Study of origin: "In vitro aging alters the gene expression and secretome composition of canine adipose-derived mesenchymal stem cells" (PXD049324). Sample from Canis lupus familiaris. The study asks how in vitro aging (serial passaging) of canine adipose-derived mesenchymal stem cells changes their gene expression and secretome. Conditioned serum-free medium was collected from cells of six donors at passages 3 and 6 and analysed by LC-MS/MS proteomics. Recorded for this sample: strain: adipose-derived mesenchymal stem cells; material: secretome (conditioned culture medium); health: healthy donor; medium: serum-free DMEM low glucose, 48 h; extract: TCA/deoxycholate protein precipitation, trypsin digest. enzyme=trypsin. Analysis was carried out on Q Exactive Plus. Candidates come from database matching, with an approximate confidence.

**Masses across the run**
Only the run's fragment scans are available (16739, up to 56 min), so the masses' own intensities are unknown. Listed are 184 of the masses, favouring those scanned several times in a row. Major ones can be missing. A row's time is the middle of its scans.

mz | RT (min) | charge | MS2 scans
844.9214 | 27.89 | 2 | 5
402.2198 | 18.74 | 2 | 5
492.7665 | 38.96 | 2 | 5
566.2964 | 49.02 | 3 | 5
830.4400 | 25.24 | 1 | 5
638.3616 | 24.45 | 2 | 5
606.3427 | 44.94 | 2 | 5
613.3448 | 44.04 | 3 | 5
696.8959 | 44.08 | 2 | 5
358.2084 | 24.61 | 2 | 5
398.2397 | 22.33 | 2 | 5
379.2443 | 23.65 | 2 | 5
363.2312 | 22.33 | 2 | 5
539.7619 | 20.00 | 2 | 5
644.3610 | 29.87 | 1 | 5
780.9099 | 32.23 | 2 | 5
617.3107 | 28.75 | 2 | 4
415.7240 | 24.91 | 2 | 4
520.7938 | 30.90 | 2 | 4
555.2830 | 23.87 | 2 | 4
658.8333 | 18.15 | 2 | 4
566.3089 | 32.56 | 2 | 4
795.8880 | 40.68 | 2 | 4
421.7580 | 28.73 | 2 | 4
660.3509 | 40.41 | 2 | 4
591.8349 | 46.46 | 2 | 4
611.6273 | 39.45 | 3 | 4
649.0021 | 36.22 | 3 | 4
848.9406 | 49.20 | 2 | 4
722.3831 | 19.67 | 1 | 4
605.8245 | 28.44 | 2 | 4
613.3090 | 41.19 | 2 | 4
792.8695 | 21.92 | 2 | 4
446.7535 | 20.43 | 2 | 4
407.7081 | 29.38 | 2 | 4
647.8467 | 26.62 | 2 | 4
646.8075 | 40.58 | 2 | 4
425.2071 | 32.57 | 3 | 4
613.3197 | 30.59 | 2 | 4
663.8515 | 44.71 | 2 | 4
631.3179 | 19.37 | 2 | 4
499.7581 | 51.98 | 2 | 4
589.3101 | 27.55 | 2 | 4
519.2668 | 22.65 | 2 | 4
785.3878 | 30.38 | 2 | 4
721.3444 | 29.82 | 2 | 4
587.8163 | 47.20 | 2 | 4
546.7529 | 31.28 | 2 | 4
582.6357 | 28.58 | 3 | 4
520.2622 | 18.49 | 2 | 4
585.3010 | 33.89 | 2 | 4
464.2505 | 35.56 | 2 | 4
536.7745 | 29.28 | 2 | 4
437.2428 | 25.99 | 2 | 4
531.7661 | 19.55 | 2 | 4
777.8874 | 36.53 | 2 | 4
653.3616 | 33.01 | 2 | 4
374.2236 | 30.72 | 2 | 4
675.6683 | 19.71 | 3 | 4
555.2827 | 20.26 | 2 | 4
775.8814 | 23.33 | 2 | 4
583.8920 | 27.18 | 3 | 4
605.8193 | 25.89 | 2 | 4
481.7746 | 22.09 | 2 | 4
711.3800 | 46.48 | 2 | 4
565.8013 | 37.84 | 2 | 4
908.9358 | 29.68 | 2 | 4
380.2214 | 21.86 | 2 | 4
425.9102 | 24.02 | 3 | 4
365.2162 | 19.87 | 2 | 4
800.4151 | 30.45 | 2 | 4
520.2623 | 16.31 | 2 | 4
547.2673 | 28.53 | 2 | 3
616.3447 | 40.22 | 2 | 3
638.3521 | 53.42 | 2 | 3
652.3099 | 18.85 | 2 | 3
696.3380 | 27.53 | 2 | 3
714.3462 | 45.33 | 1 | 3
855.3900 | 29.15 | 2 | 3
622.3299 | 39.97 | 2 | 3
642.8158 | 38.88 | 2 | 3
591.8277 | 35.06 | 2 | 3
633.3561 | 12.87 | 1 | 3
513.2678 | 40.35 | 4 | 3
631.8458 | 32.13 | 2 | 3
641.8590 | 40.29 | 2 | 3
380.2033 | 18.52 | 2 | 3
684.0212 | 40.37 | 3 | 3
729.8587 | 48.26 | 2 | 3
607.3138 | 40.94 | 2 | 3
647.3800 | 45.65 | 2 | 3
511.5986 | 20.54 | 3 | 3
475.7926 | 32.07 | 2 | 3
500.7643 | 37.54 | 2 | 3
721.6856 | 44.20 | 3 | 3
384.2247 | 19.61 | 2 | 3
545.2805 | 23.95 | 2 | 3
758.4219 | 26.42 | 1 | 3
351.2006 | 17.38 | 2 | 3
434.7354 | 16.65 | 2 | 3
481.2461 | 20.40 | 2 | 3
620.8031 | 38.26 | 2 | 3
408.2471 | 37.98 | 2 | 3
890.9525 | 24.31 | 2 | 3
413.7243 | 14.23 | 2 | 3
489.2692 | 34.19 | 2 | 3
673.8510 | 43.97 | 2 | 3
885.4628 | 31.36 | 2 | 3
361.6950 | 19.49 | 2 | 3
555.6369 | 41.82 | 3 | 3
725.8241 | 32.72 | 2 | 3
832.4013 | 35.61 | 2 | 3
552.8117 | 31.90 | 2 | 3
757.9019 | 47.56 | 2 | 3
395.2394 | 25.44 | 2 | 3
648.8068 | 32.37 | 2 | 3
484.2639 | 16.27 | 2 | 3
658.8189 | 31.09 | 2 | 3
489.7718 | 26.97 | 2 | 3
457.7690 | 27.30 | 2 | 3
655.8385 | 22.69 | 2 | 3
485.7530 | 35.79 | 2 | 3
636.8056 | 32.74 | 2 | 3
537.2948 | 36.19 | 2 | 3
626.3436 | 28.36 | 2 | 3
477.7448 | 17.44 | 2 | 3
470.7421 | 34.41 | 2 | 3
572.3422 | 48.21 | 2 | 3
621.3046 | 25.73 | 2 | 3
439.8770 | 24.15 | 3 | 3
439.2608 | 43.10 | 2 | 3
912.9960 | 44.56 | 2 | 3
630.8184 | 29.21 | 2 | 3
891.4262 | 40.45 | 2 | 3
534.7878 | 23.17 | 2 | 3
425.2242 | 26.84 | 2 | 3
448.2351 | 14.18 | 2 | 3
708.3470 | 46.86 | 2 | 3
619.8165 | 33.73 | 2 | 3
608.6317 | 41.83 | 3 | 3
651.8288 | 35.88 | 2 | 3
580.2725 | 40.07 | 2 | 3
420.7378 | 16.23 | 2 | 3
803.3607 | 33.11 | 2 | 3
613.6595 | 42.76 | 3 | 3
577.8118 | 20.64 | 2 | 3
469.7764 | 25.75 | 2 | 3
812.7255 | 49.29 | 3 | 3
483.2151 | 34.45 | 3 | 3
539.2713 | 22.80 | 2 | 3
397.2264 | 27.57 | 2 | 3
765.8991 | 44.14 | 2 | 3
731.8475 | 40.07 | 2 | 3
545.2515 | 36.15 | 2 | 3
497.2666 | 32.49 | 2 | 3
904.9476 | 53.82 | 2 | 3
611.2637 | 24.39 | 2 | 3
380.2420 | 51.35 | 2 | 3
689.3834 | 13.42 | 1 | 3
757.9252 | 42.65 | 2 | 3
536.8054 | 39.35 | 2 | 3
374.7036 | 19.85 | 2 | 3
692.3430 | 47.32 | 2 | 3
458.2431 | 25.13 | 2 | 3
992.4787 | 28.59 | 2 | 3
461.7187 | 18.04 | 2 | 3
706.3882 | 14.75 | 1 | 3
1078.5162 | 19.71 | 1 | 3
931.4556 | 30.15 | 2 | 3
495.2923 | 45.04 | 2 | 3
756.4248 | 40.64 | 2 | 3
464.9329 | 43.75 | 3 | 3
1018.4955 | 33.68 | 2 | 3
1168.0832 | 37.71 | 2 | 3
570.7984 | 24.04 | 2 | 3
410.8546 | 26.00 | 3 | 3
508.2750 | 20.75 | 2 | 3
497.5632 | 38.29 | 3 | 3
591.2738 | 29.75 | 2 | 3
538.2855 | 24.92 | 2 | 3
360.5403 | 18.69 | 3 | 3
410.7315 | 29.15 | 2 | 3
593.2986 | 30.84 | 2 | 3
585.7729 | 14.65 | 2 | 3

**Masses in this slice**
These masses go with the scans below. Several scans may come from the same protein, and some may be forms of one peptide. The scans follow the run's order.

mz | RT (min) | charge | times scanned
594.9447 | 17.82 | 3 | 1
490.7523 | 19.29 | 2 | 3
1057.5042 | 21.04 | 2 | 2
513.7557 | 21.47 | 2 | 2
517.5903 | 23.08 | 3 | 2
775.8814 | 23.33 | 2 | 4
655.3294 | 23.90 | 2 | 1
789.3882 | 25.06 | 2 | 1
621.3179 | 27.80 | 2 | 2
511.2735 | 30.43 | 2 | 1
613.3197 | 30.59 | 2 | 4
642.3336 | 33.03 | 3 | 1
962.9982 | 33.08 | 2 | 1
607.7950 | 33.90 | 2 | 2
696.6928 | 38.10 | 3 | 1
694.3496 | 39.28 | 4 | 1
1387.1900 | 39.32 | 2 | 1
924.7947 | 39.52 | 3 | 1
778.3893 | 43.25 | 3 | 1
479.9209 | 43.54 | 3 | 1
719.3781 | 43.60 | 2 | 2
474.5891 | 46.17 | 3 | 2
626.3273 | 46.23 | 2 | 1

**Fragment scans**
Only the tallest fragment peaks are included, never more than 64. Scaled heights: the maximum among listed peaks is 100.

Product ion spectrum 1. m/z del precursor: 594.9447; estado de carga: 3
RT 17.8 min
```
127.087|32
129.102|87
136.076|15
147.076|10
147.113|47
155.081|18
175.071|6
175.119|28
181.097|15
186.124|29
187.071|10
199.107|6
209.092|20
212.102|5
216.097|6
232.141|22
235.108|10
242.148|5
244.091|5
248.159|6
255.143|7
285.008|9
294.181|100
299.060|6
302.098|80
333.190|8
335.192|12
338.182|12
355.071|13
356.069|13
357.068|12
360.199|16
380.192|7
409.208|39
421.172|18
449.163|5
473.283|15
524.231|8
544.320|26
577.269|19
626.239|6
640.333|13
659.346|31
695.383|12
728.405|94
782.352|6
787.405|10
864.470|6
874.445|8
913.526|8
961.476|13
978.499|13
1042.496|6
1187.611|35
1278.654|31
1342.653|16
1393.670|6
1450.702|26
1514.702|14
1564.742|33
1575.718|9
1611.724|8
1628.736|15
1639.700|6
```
Identified fragments:
175.119 y1+
380.192 y7++
1042.496 y10+
1342.653 y13+
1514.702 y15+
1628.736 y16+
155.081 b2+
255.143 y2-NH3+
695.383 y7-CH4SO+
978.499 y10-CH4SO+
1278.654 y13-CH4SO+
1450.702 y15-CH4SO+
1564.742 y16-CH4SO+
1611.724 y16-NH3+
127.087 a2+
Leading candidate: GPNGDSGRPGEP(+15.99)GLM(+15.99)GPR - 0.25; or GPNGDSGRP(+15.99)GEP(+15.99)GLMGPR - 0.05; or something unlisted - 0.70
Protein: Collagen alpha-2(I) chain (COL1A2, O46392), if the peptide is right

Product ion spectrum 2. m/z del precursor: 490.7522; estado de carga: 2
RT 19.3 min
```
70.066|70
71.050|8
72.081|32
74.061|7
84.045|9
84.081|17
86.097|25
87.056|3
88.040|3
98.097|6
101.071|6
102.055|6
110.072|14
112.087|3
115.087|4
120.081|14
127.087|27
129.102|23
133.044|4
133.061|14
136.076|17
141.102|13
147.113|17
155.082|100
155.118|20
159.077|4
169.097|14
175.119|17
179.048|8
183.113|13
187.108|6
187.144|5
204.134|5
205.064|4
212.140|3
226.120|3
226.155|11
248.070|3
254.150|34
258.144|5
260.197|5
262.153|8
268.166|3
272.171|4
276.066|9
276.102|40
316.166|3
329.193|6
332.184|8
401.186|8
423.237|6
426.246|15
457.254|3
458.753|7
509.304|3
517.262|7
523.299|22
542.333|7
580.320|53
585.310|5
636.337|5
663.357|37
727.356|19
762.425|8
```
Identified fragments:
175.119 y1+
272.171 y2+
329.193 y3+
426.246 y4+
523.299 y5+
262.153 y5++
580.320 y6+
727.356 y7+
155.082 b2+
254.150 b3+
401.186 b4+
663.357 y7-CH4SO+
762.425 y8-CH4SO+
127.087 a2+
226.155 a3+
458.753 precursor-CH4SO++
205.064 internal-M(+15.99)G
70.066 imm. P
72.081 imm. V
112.087 imm. R-NH3
Leading candidate: (+26.02)-AGVM(+15.99)GPPGPR - 0.85; or something unlisted - 0.15
Protein: Collagen alpha-2(I) chain (COL1A2, O46392)

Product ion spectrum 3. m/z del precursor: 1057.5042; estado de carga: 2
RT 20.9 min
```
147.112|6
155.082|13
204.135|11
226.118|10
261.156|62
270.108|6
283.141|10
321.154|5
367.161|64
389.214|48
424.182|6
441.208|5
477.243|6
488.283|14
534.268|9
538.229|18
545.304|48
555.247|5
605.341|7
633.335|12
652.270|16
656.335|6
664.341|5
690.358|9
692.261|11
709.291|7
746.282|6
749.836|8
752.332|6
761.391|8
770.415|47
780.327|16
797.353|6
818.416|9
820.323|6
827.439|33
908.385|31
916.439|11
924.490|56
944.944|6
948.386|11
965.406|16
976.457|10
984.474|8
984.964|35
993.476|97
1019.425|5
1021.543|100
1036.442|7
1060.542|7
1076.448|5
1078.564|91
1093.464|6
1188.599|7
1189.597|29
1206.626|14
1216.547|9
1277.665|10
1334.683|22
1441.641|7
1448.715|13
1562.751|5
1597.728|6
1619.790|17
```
Identified fragments:
147.112 y1+
204.135 y2+
261.156 y3+
389.214 y4+
488.283 y5+
545.304 y6+
770.415 y8+
827.439 y9+
924.490 y10+
1021.543 y11+
1078.564 y12+
1206.626 y13+
1277.665 y14+
1334.683 y15+
1448.715 y16+
1619.790 y18+
916.439 y20++
944.944 y21++
993.476 y22++
226.118 b3+
283.141 b4+
780.327 b9+
908.385 b11+
1036.442 b12+
1093.464 b13+
1441.641 b17+
656.335 y7-NH3+
1189.597 y13-NH3+
984.474 y22-H2O++
984.964 y22-NH3++
820.323 b10-NH3+
1019.425 b12-NH3+
1076.448 b13-NH3+
752.332 a9+
155.082 internal-PG
270.108 internal-GPD
367.161 internal-PGPD
424.182 internal-PGPDG
477.243 internal-PPGPQ
534.268 internal-PPGPQG
538.229 internal-PGPDGN
Leading candidate: GAPGPDGNNGAQGPPGPQGVQGGK - 0.99
Protein: Collagen alpha-2(I) chain (COL1A2, O46392)

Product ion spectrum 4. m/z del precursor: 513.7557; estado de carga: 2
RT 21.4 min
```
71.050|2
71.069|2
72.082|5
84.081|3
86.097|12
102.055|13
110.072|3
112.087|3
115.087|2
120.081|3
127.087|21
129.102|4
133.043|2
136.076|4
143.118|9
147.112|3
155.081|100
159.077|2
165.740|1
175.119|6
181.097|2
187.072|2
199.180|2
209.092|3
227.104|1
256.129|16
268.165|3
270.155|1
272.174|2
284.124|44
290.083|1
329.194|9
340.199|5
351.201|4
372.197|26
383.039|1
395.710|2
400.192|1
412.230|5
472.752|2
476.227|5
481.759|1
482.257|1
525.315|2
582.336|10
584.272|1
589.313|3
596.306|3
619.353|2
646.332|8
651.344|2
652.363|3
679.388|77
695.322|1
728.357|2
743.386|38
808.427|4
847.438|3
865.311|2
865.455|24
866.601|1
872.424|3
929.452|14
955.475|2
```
Identified fragments:
175.119 y1+
272.174 y2+
329.194 y3+
476.227 y4+
589.313 y5+
646.332 y6+
743.386 y7+
372.197 y7++
872.424 y8+
929.452 y9+
155.081 b2+
284.124 b3+
412.230 y4-CH4SO+
525.315 y5-CH4SO+
582.336 y6-CH4SO+
679.388 y7-CH4SO+
340.199 y7-CH4SO++
808.427 y8-CH4SO+
865.455 y9-CH4SO+
127.087 a2+
256.129 a3+
481.759 precursor-CH4SO++
159.077 internal-GE-CO
187.072 internal-GE
209.092 internal-EP-H2O
227.104 internal-EP
268.165 internal-PGL
86.097 imm. L/I
102.055 imm. E
112.087 imm. R-NH3
482.257 precursor-CH4SO++ iso1
Leading candidate: PGEPGLM(+15.99)GPR - 0.99
Protein: Collagen alpha-2(I) chain (COL1A2, O46392)

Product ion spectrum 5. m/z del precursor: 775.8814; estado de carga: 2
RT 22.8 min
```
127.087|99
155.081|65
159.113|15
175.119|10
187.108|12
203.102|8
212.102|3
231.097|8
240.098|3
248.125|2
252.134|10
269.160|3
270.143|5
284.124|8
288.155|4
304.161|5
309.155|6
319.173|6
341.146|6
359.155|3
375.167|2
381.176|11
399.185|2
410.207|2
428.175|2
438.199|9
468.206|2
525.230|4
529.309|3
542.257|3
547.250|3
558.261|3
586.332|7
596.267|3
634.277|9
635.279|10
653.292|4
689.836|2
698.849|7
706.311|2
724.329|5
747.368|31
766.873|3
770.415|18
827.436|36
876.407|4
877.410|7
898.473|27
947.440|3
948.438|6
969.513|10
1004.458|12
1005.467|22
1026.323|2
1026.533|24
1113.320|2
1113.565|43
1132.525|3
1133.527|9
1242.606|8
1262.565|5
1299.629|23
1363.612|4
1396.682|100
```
Identified fragments:
175.119 y1+
319.173 y3+
529.309 y5+
586.332 y6+
770.415 y8+
827.436 y9+
898.473 y10+
969.513 y11+
1026.533 y12+
1113.565 y13+
1242.606 y14+
1299.629 y15+
1396.682 y16+
698.849 y16++
747.368 y17++
155.081 b2+
252.134 b3+
309.155 b4+
438.199 b5+
525.230 b6+
653.292 b8+
724.329 b9+
689.836 y16-H2O++
635.279 b8-H2O+
706.311 b9-H2O+
127.087 a2+
410.207 a5+
766.873 precursor-H2O++
284.124 internal-PGE
381.176 internal-PPGE
428.175 internal-PGESG
468.206 internal-PPGES
Leading candidate: GPPGESGAAGPSGPIGSR - 0.99
Protein: Collagen alpha-2(I) chain (COL1A2, O46392)
Likely interfering peptide: SVTEQGAELSNEER/2 at m/z 774.86, with b2+ 187.108, b3+ 288.155, y2+ 304.161, y4+ 547.250, y5+ 634.277, y7+ 876.407, y8+ 947.440, y9+ 1004.458, y10+ 1132.525

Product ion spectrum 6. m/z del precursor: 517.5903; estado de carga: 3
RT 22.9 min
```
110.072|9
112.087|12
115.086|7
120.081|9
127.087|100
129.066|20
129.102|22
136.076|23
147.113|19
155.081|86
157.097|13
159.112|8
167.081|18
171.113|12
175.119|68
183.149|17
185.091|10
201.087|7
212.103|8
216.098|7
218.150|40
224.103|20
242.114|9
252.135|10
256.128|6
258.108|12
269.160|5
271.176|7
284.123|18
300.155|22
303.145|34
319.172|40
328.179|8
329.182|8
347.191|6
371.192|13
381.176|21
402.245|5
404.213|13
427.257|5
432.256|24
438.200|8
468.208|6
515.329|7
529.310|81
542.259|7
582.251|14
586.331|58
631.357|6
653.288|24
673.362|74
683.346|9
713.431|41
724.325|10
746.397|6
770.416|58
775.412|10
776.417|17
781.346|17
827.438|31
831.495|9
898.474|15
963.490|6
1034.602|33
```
Same neutral mass as scan 5, at another charge and at about the same time. Recurring here: scan 5's b9+, y1+, y3+, y5+, y6+, y8+, y9+ and y10+.
Identified fragments:
175.119 y1+
319.172 y3+
432.256 y4+
529.310 y5+
586.331 y6+
673.362 y7+
770.416 y8+
827.438 y9+
898.474 y10+
155.081 b2+
252.135 b3+
438.200 b5+
582.251 b7+
653.288 b8+
724.325 b9+
781.346 b10+
328.179 y7-H2O++
127.087 a2+
129.066 internal-GA
157.097 internal-PS-CO
167.081 internal-PS-H2O
171.113 internal-IG
185.091 internal-PS
216.098 internal-SGA
224.103 internal-GPS-H2O
242.114 internal-GPS
284.123 internal-PGE
381.176 internal-PPGE
468.208 internal-PPGES
112.087 imm. R-NH3
Leading candidate: GPPGESGAAGPSGPIGSR - 0.99
Protein: Collagen alpha-2(I) chain (COL1A2, O46392)

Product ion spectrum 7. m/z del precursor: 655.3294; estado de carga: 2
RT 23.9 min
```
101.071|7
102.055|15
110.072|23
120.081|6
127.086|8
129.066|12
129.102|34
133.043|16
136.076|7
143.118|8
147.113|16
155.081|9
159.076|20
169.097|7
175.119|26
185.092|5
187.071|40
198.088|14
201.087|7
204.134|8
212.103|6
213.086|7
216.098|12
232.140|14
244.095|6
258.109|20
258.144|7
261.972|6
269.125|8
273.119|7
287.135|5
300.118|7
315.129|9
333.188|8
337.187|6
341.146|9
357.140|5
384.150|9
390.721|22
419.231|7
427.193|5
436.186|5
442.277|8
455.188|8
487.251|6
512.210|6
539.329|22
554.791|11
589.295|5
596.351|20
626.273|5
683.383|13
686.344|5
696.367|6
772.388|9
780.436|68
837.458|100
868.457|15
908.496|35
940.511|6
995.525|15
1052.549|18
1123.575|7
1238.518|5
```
Identified fragments:
175.119 y1+
442.277 y4+
539.329 y5+
596.351 y6+
683.383 y7+
780.436 y8+
390.721 y8++
837.458 y9+
419.231 y9++
908.496 y10+
995.525 y11+
1052.549 y12+
1123.575 y13+
187.071 b2+
258.109 b3+
315.129 b4+
333.188 y7-H2O++
384.150 b5-H2O+
455.188 b6-H2O+
512.210 b7-H2O+
159.076 a2+
287.135 a4+
101.071 internal-AG-CO
127.086 internal-GP-CO
129.066 internal-AG
155.081 internal-GP
185.092 internal-PS
198.088 internal-AGS-H2O
201.087 internal-EA
216.098 internal-AGS
273.119 internal-GSAG
102.055 imm. E
Leading candidate: GEAGSAGPSGPPGLR - 0.99
Protein: Collagen alpha-2(I) chain (COL1A2, O46392)

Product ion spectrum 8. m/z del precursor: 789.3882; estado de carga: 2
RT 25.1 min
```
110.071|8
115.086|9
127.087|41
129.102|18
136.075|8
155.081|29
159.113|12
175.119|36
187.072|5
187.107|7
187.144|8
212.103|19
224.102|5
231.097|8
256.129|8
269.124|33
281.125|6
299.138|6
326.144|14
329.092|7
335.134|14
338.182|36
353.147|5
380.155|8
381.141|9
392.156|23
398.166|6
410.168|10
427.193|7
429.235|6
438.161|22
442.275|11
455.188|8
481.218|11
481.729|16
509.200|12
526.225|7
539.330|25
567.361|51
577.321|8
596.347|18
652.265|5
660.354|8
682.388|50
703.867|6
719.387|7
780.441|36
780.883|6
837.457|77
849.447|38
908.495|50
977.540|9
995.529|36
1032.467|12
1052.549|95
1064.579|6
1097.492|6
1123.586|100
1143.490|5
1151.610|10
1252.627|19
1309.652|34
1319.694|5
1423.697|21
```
Against scan 7, the neutral mass is about 268.12 Da heavier. Shared peaks include scan 7's y5+, y6+, y8+, y9+, y10+, y11+, y12+ and y13+. Shifted by that mass: scan 7's b2+ to 455.188 (b5+ here), b3+ to 526.225 (b6+ here).
Identified fragments:
175.119 y1+
442.275 y4+
539.330 y5+
596.347 y6+
780.441 y8+
837.457 y9+
908.495 y10+
995.529 y11+
1052.549 y12+
1123.586 y13+
1252.627 y14+
1309.652 y15+
1423.697 y16+
155.081 b2+
269.124 b3+
326.144 b4+
455.188 b5+
526.225 b6+
438.161 b5-NH3+
509.200 b6-NH3+
652.265 b8-H2O+
127.087 a2+
427.193 a5+
187.072 internal-GE
212.103 internal-PN
398.166 internal-PNGE
Leading candidate: GPNGEAGSAGPSGPPGLR - 0.99
Protein: Collagen alpha-2(I) chain (COL1A2, O46392)
Likely interfering peptide: GDSPASSKPVSIDYR/2 at m/z 789.89, with y2+ 338.182, y7+ 849.447, y8+ 977.540, y9+ 1064.579, y10+ 1151.610, y12+ 1319.694

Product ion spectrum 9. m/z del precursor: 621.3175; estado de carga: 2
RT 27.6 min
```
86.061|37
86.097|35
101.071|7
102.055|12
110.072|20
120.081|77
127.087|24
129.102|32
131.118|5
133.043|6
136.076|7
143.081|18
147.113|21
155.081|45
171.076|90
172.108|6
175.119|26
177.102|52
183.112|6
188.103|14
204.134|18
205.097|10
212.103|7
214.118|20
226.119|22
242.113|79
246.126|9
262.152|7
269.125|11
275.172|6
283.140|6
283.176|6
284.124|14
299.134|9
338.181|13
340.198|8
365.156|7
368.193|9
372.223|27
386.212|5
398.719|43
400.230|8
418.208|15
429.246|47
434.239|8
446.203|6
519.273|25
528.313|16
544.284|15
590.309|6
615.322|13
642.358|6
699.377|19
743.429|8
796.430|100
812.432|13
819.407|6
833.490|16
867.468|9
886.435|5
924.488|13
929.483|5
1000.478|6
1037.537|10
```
Identified fragments:
147.113 y1+
204.134 y2+
275.172 y3+
372.223 y4+
429.246 y5+
528.313 y6+
642.358 y7+
699.377 y8+
796.430 y9+
398.719 y9++
867.468 y10+
434.239 y10++
924.488 y11+
1037.537 y12+
519.273 y12++
205.097 b2+
446.203 b5+
129.102 y1-H2O+
177.102 a2+
418.208 a5+
127.087 internal-PG-CO
143.081 internal-P(+15.99)G-CO
155.081 internal-PG
171.076 internal-P(+15.99)G
214.118 internal-NV
226.119 internal-GAP
242.113 internal-P(+15.99)GA
269.125 internal-PGN
283.140 internal-GAPG
368.193 internal-PGNV
120.081 imm. F
Leading candidate: GFP(+15.99)GAPGNVGPAGK - 0.90
Protein: Collagen alpha-2(I) chain (COL1A2, O46392)

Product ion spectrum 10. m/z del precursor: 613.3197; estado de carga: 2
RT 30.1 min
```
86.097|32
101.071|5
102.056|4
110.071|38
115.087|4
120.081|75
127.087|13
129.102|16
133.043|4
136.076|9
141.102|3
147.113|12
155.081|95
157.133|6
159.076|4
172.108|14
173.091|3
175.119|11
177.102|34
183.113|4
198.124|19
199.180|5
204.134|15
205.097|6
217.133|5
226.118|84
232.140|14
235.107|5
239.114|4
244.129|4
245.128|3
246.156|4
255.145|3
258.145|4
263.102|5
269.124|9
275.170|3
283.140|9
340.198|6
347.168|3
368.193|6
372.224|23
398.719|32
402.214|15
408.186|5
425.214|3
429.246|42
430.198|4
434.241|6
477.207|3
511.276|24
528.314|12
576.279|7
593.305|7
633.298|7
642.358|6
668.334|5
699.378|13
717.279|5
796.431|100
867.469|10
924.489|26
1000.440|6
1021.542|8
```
Compared with scan 9, the neutral mass is about 16.00 Da lighter. The peaks in common include that scan's y6+, y7+, y8+, y9+, y9++, y10+, y10++ and y11+. Moved by the same mass, divided by the ion's charge: scan 9's y12+ to 1021.542, y12++ to 511.276.
Identified fragments:
147.113 y1+
204.134 y2+
275.170 y3+
372.224 y4+
429.246 y5+
528.314 y6+
642.358 y7+
699.378 y8+
796.431 y9+
398.719 y9++
867.469 y10+
434.241 y10++
924.489 y11+
1021.542 y12+
511.276 y12++
205.097 b2+
129.102 y1-H2O+
258.145 y3-NH3+
177.102 a2+
127.087 internal-PG-CO
155.081 internal-PG
217.133 internal-FP-CO
226.118 internal-PGA
245.128 internal-FP
269.124 internal-PGN
283.140 internal-GAPG
368.193 internal-PGNV
425.214 internal-PGNVG
120.081 imm. F
Leading candidate: GFPGAPGNVGPAGK - 0.99
Protein: Collagen alpha-2(I) chain (COL1A2, O46392)

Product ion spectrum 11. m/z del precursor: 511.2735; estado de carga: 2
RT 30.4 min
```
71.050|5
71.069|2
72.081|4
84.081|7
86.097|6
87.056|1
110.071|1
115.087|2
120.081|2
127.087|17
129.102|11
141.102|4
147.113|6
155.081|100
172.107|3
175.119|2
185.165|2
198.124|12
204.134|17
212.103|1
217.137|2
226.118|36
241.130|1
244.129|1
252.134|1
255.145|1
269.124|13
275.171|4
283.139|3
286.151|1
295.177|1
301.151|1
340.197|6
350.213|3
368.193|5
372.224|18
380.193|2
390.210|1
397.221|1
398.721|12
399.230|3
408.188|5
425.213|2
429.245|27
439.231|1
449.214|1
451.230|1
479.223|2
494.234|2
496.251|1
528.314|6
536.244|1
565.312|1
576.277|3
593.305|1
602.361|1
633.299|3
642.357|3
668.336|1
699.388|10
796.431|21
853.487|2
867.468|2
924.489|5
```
Compared with scan 10, this peptide measures about 204.09 Da lighter. The peaks in common include that scan's y4+, y5+, y6+, y7+, y9+, y9++, y10+ and y11+.
Identified fragments:
147.113 y1+
204.134 y2+
275.171 y3+
372.224 y4+
429.245 y5+
528.314 y6+
642.357 y7+
796.431 y9+
398.721 y9++
867.468 y10+
924.489 y11+
155.081 b2+
226.118 b3+
380.193 b5+
494.234 b6+
593.305 b7+
129.102 y1-H2O+
390.210 y9-NH3++
576.277 b7-NH3+
633.299 b8-NH3+
127.087 a2+
198.124 a3+
565.312 a7+
269.124 internal-PGN
283.139 internal-GAPG
368.193 internal-PGNV
425.213 internal-PGNVG
72.081 imm. V
84.081 imm. K-NH3
87.056 imm. N
Leading candidate: PGAPGNVGPAGK - 0.99
Protein: Collagen alpha-2(I) chain (COL1A2, O46392)

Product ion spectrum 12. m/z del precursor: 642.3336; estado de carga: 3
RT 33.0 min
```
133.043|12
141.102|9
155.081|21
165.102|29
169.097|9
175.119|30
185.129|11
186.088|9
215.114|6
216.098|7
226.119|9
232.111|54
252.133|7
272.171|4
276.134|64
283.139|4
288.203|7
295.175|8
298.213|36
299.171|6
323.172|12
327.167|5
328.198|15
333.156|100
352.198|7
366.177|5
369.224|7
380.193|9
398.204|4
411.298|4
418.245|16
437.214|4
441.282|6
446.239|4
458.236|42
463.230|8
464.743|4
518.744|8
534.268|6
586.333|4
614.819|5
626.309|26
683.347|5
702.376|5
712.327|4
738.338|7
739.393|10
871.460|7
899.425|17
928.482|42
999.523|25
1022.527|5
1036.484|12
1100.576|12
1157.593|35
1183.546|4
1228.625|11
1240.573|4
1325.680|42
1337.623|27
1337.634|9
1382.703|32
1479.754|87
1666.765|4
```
Identified fragments:
175.119 y1+
458.236 y4+
586.333 y5+
871.460 y8+
928.482 y9+
464.743 y9++
999.523 y10+
1100.576 y11+
1157.593 y12+
1228.625 y13+
614.819 y13++
1325.680 y14+
1382.703 y15+
1479.754 y16+
276.134 b2+
333.156 b3+
446.239 b4+
683.347 y15-NH3++
418.245 a4+
141.102 internal-PA-CO
155.081 internal-PG
169.097 internal-PA
186.088 internal-QG
226.119 internal-GPA
252.133 internal-PGP
283.139 internal-GPAG
299.171 internal-QGL
323.172 internal-PGPA
327.167 internal-PAGT
380.193 internal-PGPAG
398.204 internal-PAGTA
Leading candidate: FQGLPGPAGTAGEVGKPGER - 0.99
Protein: Collagen alpha-2(I) chain (COL1A2, O46392)

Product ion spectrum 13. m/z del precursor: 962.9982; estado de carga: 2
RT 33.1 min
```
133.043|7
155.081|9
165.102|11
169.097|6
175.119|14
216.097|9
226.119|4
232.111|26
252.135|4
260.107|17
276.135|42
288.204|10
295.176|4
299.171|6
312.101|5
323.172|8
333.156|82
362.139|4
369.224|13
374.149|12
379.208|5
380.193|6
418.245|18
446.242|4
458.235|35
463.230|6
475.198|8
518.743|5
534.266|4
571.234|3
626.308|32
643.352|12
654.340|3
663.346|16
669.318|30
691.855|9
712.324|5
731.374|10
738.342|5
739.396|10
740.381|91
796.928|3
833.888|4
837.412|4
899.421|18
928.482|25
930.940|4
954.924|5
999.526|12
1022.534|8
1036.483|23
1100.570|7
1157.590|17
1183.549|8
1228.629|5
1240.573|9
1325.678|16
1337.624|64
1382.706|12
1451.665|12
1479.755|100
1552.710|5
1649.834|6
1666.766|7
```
Same neutral mass as scan 12, in a different charge state and at about the same time. The peaks in common include scan 12's y9+, y10+, y11+, y12+, y13+, y14+, y15+ and y16+.
Identified fragments:
175.119 y1+
458.235 y4+
643.352 y6+
928.482 y9+
999.526 y10+
1100.570 y11+
1157.590 y12+
1228.629 y13+
1325.678 y14+
663.346 y14++
1382.706 y15+
691.855 y15++
1479.755 y16+
740.381 y16++
796.928 y17++
276.135 b2+
333.156 b3+
446.242 b4+
654.340 y14-H2O++
731.374 y16-H2O++
418.245 a4+
155.081 internal-PG
169.097 internal-PA
226.119 internal-GPA
252.135 internal-PGP
299.171 internal-QGL
323.172 internal-PGPA
380.193 internal-PGPAG
Leading candidate: FQGLPGPAGTAGEVGKPGER - 0.99
Protein: Collagen alpha-2(I) chain (COL1A2, O46392)

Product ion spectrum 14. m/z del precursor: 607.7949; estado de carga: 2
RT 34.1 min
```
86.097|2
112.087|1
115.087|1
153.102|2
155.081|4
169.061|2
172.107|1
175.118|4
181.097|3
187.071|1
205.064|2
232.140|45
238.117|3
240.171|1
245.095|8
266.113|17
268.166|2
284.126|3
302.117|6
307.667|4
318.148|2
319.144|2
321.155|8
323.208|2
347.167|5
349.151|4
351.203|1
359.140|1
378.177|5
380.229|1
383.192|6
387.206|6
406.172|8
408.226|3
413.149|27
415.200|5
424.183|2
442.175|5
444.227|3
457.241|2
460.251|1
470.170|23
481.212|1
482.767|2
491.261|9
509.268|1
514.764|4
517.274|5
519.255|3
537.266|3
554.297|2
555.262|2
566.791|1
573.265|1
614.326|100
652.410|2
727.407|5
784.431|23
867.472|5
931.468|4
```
Identified fragments:
175.118 y1+
232.140 y2+
347.167 y3+
460.251 y4+
517.274 y5+
614.326 y6+
307.667 y6++
727.407 y7+
784.431 y8+
931.468 y9+
514.764 y10++
187.071 b2+
284.126 b3+
867.472 y9-CH4SO+
482.767 y10-CH4SO++
169.061 b2-H2O+
266.113 b3-H2O+
413.149 b4-H2O+
424.183 b5-CH4SO+
470.170 b5-H2O+
537.266 b6-CH4SO+
155.081 internal-GP
205.064 internal-M(+15.99)G
245.095 internal-PM(+15.99)
268.166 internal-GLP
302.117 internal-GPM(+15.99)
318.148 internal-M(+15.99)GL
359.140 internal-GPM(+15.99)G
383.192 internal-PGID
415.200 internal-PM(+15.99)GL
86.097 imm. L/I
112.087 imm. R-NH3
Leading candidate: EGPM(+15.99)GLPGIDGR - 0.99
Protein: Collagen alpha-2(I) chain (COL1A2, O46392)

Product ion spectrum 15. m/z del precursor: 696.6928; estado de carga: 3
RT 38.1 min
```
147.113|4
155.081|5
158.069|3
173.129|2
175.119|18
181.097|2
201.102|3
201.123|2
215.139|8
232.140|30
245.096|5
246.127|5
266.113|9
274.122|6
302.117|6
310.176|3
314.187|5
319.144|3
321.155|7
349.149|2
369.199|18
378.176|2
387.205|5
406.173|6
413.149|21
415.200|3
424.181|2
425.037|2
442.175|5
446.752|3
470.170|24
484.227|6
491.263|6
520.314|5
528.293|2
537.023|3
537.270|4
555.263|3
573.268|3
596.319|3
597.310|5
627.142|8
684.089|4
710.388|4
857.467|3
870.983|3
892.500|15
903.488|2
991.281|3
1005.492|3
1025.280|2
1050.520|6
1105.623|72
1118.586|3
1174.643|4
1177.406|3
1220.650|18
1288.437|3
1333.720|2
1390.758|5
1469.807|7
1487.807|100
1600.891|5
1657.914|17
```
Against scan 14, the neutral mass is about 873.48 Da heavier. Shared peaks include scan 14's y1+. Moved by the same mass: that scan's y2+ to 1105.623 (y12+ here), y3+ to 1220.650 (y13+ here), y5+ to 1390.758 (y15+ here), y6+ to 1487.807 (y16+ here), y7+ to 1600.891 (y17+ here).
Identified fragments:
175.119 y1+
528.293 y6+
892.500 y10+
446.752 y10++
1105.623 y12+
1220.650 y13+
1390.758 y15+
1487.807 y16+
1600.891 y17+
1657.914 y18+
1469.807 y16-H2O+
266.113 b3-H2O+
413.149 b4-H2O+
424.181 b5-CH4SO+
470.170 b5-H2O+
537.270 b6-CH4SO+
155.081 internal-GP
245.096 internal-PM(+15.99)
302.117 internal-GPM(+15.99)
415.200 internal-PM(+15.99)GL
596.319 internal-PGIDGR
Leading candidate: EGPM(+15.99)GLPGIDGRPGPIGPAGAR - 0.90
Protein: Collagen alpha-2(I) chain (COL1A2, O46392)

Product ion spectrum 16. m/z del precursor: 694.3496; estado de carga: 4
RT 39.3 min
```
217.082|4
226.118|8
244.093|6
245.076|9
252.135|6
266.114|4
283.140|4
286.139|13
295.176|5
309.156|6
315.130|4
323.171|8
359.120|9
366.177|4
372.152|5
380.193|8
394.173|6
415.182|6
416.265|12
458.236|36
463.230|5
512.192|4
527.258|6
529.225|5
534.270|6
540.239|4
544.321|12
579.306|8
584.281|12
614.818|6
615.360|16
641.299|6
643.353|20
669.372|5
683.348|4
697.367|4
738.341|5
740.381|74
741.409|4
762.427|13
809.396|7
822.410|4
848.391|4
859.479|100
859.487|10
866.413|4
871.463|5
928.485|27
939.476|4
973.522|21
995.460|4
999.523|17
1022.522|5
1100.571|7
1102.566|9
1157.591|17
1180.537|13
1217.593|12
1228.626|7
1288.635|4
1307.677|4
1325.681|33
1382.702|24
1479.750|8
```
Identified fragments:
458.236 y4+
643.353 y6+
871.463 y8+
928.485 y9+
999.523 y10+
1100.571 y11+
1157.591 y12+
1228.626 y13+
614.818 y13++
1325.681 y14+
1382.702 y15+
1479.750 y16+
740.381 y16++
315.130 b3+
372.152 b4+
540.239 b6+
848.391 b10+
995.460 b11+
1180.537 b13+
1307.677 y14-H2O+
683.348 y15-NH3++
226.118 internal-GPA
252.135 internal-GPP
283.140 internal-QGP
286.139 internal-GEV
309.156 internal-GPPG
323.171 internal-PAGP
380.193 internal-PGPAG
527.258 internal-PPGFQ
584.281 internal-PPGFQG
Leading candidate: GEQGPAGPPGFQGLPGPAGTAGEVGKPGER via the M+2 peak - 0.99
Protein: Collagen alpha-2(I) chain (COL1A2, O46392)

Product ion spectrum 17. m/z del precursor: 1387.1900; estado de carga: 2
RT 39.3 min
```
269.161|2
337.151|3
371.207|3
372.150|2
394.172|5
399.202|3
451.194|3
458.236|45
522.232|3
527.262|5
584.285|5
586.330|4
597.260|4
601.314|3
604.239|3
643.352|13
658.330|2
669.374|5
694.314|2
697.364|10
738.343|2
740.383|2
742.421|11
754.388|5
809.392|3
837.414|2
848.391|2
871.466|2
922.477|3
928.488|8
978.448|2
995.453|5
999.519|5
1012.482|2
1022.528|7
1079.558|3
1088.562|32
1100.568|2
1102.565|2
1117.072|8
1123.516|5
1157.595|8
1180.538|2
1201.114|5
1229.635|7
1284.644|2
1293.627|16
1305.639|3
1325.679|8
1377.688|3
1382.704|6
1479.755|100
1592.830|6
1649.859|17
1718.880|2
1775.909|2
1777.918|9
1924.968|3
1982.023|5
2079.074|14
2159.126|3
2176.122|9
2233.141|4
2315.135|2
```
Identified fragments:
458.236 y4+
586.330 y5+
643.352 y6+
742.421 y7+
871.466 y8+
928.488 y9+
999.519 y10+
1100.568 y11+
1157.595 y12+
1325.679 y14+
1382.704 y15+
1479.755 y16+
740.383 y16++
1592.830 y17+
1649.859 y18+
1777.918 y19+
1924.968 y20+
1982.023 y21+
2079.074 y22+
2176.122 y23+
1088.562 y23++
2233.141 y24+
1117.072 y24++
1201.114 y26++
1229.635 y27++
372.150 b4+
597.260 b7+
694.314 b8+
848.391 b10+
995.453 b11+
1123.516 b12+
1180.538 b13+
1293.627 b14+
2315.135 b26+
1079.558 y23-H2O++
1284.644 y28-H2O++
451.194 b5-H2O+
522.232 b6-H2O+
1377.688 precursor-H2O++
399.202 internal-PPGF
527.262 internal-PPGFQ
584.285 internal-PPGFQG
Leading candidate: GEQGPAGPPGFQGLPGPAGTAGEVGKPGER via the M+1 peak - 0.99
Protein: Collagen alpha-2(I) chain (COL1A2, O46392)

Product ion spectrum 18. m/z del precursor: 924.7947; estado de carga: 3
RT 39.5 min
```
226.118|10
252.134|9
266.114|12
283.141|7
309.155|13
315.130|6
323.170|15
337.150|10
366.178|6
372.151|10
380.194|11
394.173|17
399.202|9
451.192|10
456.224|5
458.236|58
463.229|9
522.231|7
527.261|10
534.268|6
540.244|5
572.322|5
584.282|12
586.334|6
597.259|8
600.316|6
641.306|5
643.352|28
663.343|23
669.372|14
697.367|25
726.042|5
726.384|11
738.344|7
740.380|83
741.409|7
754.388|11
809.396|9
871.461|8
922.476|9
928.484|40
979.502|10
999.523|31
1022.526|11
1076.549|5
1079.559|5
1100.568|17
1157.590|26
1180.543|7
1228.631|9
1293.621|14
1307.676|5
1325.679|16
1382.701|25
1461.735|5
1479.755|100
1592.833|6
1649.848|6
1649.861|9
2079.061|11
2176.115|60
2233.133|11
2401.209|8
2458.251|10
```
Against scan 13, this peptide measures about 847.38 Da heavier. Shared peaks include scan 13's y11+, y12+, y13+, y14+, y14++, y15+, y16+ and y16++. Moved by the same mass: scan 13's b3+ to 1180.543 (b13+ here), b4+ to 1293.621 (b14+ here).
Identified fragments:
458.236 y4+
586.334 y5+
643.352 y6+
871.461 y8+
928.484 y9+
999.523 y10+
1100.568 y11+
1157.590 y12+
1228.631 y13+
1325.679 y14+
663.343 y14++
1382.701 y15+
1479.755 y16+
740.380 y16++
1592.833 y17+
1649.861 y18+
2079.061 y22+
2176.115 y23+
2233.133 y24+
2401.209 y26+
2458.251 y27+
315.130 b3+
372.151 b4+
540.244 b6+
597.259 b7+
1180.543 b13+
1293.621 b14+
1307.676 y14-H2O+
1461.735 y16-H2O+
1079.559 y23-H2O++
451.192 b5-H2O+
522.231 b6-H2O+
226.118 internal-GPA
252.134 internal-GPP
283.141 internal-QGP
309.155 internal-GPPG
323.170 internal-PAGP
380.194 internal-PGPAG
399.202 internal-PPGF
527.261 internal-PPGFQ
584.282 internal-PPGFQG
600.316 internal-PGFQGL
Leading candidate: GEQGPAGPPGFQGLPGPAGTAGEVGKPGER - 0.99
Protein: Collagen alpha-2(I) chain (COL1A2, O46392)

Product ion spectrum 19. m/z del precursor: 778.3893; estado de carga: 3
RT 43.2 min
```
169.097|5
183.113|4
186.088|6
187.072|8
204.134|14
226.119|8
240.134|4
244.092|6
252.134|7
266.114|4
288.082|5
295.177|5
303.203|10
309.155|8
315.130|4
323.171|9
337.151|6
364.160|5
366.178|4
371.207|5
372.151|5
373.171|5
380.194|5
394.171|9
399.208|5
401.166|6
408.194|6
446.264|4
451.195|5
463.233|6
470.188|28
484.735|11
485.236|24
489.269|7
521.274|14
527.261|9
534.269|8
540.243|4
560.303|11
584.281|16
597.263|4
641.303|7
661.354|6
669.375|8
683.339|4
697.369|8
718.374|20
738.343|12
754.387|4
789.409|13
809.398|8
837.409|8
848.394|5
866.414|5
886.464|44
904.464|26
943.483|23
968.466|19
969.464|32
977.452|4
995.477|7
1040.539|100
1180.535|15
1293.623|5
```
Against scan 18, the neutral mass is about 439.22 Da lighter. Shared peaks include that scan's b3+, b4+, b6+, b7+, b13+ and b14+. Moved by the same mass: scan 18's y6+ to 204.134 (y2+ here), y9+ to 489.269 (y5+ here), y10+ to 560.303 (y6+ here), y11+ to 661.354 (y7+ here), y12+ to 718.374 (y8+ here).
Identified fragments:
204.134 y2+
303.203 y3+
489.269 y5+
560.303 y6+
661.354 y7+
718.374 y8+
789.409 y9+
886.464 y10+
943.483 y11+
1040.539 y12+
187.072 b2+
315.130 b3+
372.151 b4+
540.243 b6+
597.263 b7+
848.394 b10+
1180.535 b13+
1293.623 b14+
451.195 b5-H2O+
977.452 b11-H2O+
169.097 internal-PA
186.088 internal-QG
226.119 internal-GPA
252.134 internal-GPP
309.155 internal-GPPG
323.171 internal-PAGP
380.194 internal-PGPAG
527.261 internal-PPGFQ
584.281 internal-PPGFQG
Leading candidate: GEQGPAGPPGFQGLPGPAGTAGEVGK - 0.99
Protein: Collagen alpha-2(I) chain (COL1A2, O46392)

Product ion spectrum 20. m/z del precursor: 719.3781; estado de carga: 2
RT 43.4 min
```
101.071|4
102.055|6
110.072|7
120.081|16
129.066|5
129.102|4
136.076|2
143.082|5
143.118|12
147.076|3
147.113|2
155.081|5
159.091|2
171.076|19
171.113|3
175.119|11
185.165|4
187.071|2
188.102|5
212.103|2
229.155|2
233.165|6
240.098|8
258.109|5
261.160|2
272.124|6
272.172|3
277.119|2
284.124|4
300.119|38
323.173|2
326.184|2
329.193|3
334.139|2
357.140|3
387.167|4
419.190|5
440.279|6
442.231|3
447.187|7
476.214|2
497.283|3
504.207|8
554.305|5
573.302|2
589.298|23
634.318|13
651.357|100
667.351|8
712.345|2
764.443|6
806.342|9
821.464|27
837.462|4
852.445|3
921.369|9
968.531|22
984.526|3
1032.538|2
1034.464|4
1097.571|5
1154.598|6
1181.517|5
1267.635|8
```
Identified fragments:
175.119 y1+
272.172 y2+
329.193 y3+
497.283 y5+
554.305 y6+
651.357 y7+
326.184 y7++
764.443 y8+
821.464 y9+
968.531 y10+
1097.571 y11+
1154.598 y12+
1267.635 y13+
171.113 b2+
323.173 b4-H2O+
143.118 a2+
101.071 internal-AG-CO
129.066 internal-AG
143.082 internal-P(+15.99)G-CO
155.081 internal-PG
171.076 internal-P(+15.99)G
187.071 internal-GE
277.119 internal-EF
300.119 internal-P(+15.99)GE
334.139 internal-GEF
447.187 internal-P(+15.99)GEF
504.207 internal-P(+15.99)GEFG
102.055 imm. E
120.081 imm. F
Leading candidate: GLP(+15.99)GEFGLPGPAGPR - 0.90
Protein: Collagen alpha-2(I) chain (COL1A2, O46392)

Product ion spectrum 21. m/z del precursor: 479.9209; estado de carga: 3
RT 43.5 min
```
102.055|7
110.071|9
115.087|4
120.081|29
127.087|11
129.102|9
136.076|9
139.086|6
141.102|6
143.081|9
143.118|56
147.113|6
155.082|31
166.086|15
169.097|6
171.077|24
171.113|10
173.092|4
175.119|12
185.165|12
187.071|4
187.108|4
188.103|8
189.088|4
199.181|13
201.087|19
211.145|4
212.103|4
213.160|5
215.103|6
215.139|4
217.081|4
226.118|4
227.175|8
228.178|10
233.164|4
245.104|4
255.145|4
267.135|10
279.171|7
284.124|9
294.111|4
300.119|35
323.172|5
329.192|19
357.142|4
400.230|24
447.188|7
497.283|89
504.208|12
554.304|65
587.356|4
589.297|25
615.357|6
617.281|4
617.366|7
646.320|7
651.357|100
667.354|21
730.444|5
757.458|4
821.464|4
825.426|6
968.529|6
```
Same neutral mass as scan 20, at another charge and at about the same time. The peaks in common include scan 20's b2+, y1+, y3+, y5+, y6+, y7+, y9+ and y10+.
Identified fragments:
175.119 y1+
329.192 y3+
400.230 y4+
497.283 y5+
554.304 y6+
651.357 y7+
821.464 y9+
968.529 y10+
171.113 b2+
255.145 y2-NH3+
323.172 b4-H2O+
143.118 a2+
127.087 internal-PG-CO
141.102 internal-PA-CO
143.081 internal-P(+15.99)G-CO
155.082 internal-PG
169.097 internal-PA
171.077 internal-P(+15.99)G
187.071 internal-GE
211.145 internal-LP
226.118 internal-GPA
300.119 internal-P(+15.99)GE
447.188 internal-P(+15.99)GEF
504.208 internal-P(+15.99)GEFG
102.055 imm. E
120.081 imm. F
Leading candidate: GLP(+15.99)GEFGLPGPAGPR - 0.70; or something unlisted - 0.30
Protein: Collagen alpha-2(I) chain (COL1A2, O46392), if the peptide is right

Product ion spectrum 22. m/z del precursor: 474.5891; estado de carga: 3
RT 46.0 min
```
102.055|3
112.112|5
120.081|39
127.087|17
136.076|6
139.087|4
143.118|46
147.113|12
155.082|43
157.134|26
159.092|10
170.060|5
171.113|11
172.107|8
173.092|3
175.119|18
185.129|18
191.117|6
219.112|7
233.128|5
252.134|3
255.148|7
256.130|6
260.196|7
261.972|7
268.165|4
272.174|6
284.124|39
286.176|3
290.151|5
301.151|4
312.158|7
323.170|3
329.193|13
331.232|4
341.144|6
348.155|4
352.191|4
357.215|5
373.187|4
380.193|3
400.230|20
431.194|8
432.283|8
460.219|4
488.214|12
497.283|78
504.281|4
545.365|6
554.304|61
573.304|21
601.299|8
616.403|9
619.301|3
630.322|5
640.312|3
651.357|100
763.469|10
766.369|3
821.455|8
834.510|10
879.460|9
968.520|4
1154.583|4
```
Relative to scan 20, the neutral mass is about 16.00 Da lighter. Recurring here: scan 20's b2+, y1+, y2+, y3+, y5+, y6+, y7+ and y9+.
Identified fragments:
175.119 y1+
272.174 y2+
329.193 y3+
400.230 y4+
497.283 y5+
554.304 y6+
651.357 y7+
821.455 y9+
171.113 b2+
268.165 b3+
601.299 b6+
255.148 y2-NH3+
640.312 b7-H2O+
143.118 a2+
573.304 a6+
127.087 internal-PG-CO
155.082 internal-PG
252.134 internal-PGP
284.124 internal-PGE
323.170 internal-PGPA
380.193 internal-PGPAG
431.194 internal-PGEF
488.214 internal-PGEFG
102.055 imm. E
120.081 imm. F
Leading candidate: GLPGEFGLPGPAGPR - 0.99
Protein: Collagen alpha-2(I) chain (COL1A2, O46392)

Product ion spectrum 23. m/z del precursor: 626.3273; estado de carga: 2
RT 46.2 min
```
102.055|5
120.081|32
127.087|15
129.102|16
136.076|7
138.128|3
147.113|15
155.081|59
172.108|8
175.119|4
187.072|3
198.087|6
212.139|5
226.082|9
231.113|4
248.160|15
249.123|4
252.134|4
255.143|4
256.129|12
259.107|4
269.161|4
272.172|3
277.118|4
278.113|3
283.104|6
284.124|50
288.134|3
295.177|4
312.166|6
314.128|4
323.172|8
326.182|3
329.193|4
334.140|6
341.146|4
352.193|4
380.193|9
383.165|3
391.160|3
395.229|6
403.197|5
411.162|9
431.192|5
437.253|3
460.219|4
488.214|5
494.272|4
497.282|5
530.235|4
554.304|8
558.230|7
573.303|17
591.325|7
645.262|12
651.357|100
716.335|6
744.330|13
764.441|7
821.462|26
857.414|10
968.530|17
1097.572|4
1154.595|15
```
Relative to scan 22, this peptide measures about 170.11 Da lighter. Shared peaks include that scan's y1+, y2+, y3+, y5+, y6+, y7+ and y9+. Shifted by that mass: that scan's b6+ to 431.192 (b4+ here).
Identified fragments:
175.119 y1+
272.172 y2+
329.193 y3+
497.282 y5+
554.304 y6+
651.357 y7+
326.182 y7++
764.441 y8+
821.462 y9+
968.530 y10+
1097.572 y11+
1154.595 y12+
155.081 b2+
284.124 b3+
431.192 b4+
488.214 b5+
255.143 y2-NH3+
312.166 y3-NH3+
127.087 a2+
256.129 a3+
403.197 a4+
460.219 a5+
187.072 internal-GE
249.123 internal-EF-CO
252.134 internal-PGP
259.107 internal-EF-H2O
277.118 internal-EF
323.172 internal-PGPA
334.140 internal-GEF
380.193 internal-PGPAG
391.160 internal-GEFG
102.055 imm. E
120.081 imm. F
Leading candidate: PGEFGLPGPAGPR - 0.99
Protein: Collagen alpha-2(I) chain (COL1A2, O46392)

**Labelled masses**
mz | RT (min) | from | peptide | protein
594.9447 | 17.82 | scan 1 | GPNGDSGRPGEP(+15.99)GLM(+15.99)GPR (only a guess) | COL1A2, if the peptide is right
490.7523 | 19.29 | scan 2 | (+26.02)-AGVM(+15.99)GPPGPR | COL1A2
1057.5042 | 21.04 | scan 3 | GAPGPDGNNGAQGPPGPQGVQGGK | COL1A2
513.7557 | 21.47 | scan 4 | PGEPGLM(+15.99)GPR | COL1A2
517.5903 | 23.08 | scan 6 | GPPGESGAAGPSGPIGSR | COL1A2
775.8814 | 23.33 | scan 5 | GPPGESGAAGPSGPIGSR | COL1A2
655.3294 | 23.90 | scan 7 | GEAGSAGPSGPPGLR | COL1A2
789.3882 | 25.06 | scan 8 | GPNGEAGSAGPSGPPGLR | COL1A2
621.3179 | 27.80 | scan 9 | GFP(+15.99)GAPGNVGPAGK | COL1A2
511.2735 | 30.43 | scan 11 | PGAPGNVGPAGK | COL1A2
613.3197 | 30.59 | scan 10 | GFPGAPGNVGPAGK | COL1A2
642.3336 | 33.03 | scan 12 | FQGLPGPAGTAGEVGKPGER | COL1A2
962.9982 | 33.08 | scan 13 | FQGLPGPAGTAGEVGKPGER | COL1A2
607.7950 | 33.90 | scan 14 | EGPM(+15.99)GLPGIDGR | COL1A2
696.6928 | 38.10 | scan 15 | EGPM(+15.99)GLPGIDGRPGPIGPAGAR | COL1A2
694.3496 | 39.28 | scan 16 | GEQGPAGPPGFQGLPGPAGTAGEVGKPGER via the M+2 peak | COL1A2
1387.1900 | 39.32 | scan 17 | GEQGPAGPPGFQGLPGPAGTAGEVGKPGER via the M+1 peak | COL1A2
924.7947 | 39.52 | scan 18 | GEQGPAGPPGFQGLPGPAGTAGEVGKPGER | COL1A2
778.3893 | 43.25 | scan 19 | GEQGPAGPPGFQGLPGPAGTAGEVGK | COL1A2
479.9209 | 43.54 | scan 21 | GLP(+15.99)GEFGLPGPAGPR (uncertain) | COL1A2, if the peptide is right
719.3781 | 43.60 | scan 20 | GLP(+15.99)GEFGLPGPAGPR | COL1A2
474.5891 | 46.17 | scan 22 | GLPGEFGLPGPAGPR | COL1A2
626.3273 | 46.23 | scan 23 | PGEFGLPGPAGPR | COL1A2

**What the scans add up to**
- Scans 2, 3, 4, 5, 6, 7, 8, 9, 10, 11, 12, 13, 14, 15, 16, 17, 18, 19, 20, 22 and 23: 15 peptides of Collagen alpha-2(I) chain (COL1A2, O46392). These scans cover residues 382-399, 414-423, 441-486, 520-588 and 592-609 of its 1366 residues. Scans 1 and 21 may belong here too.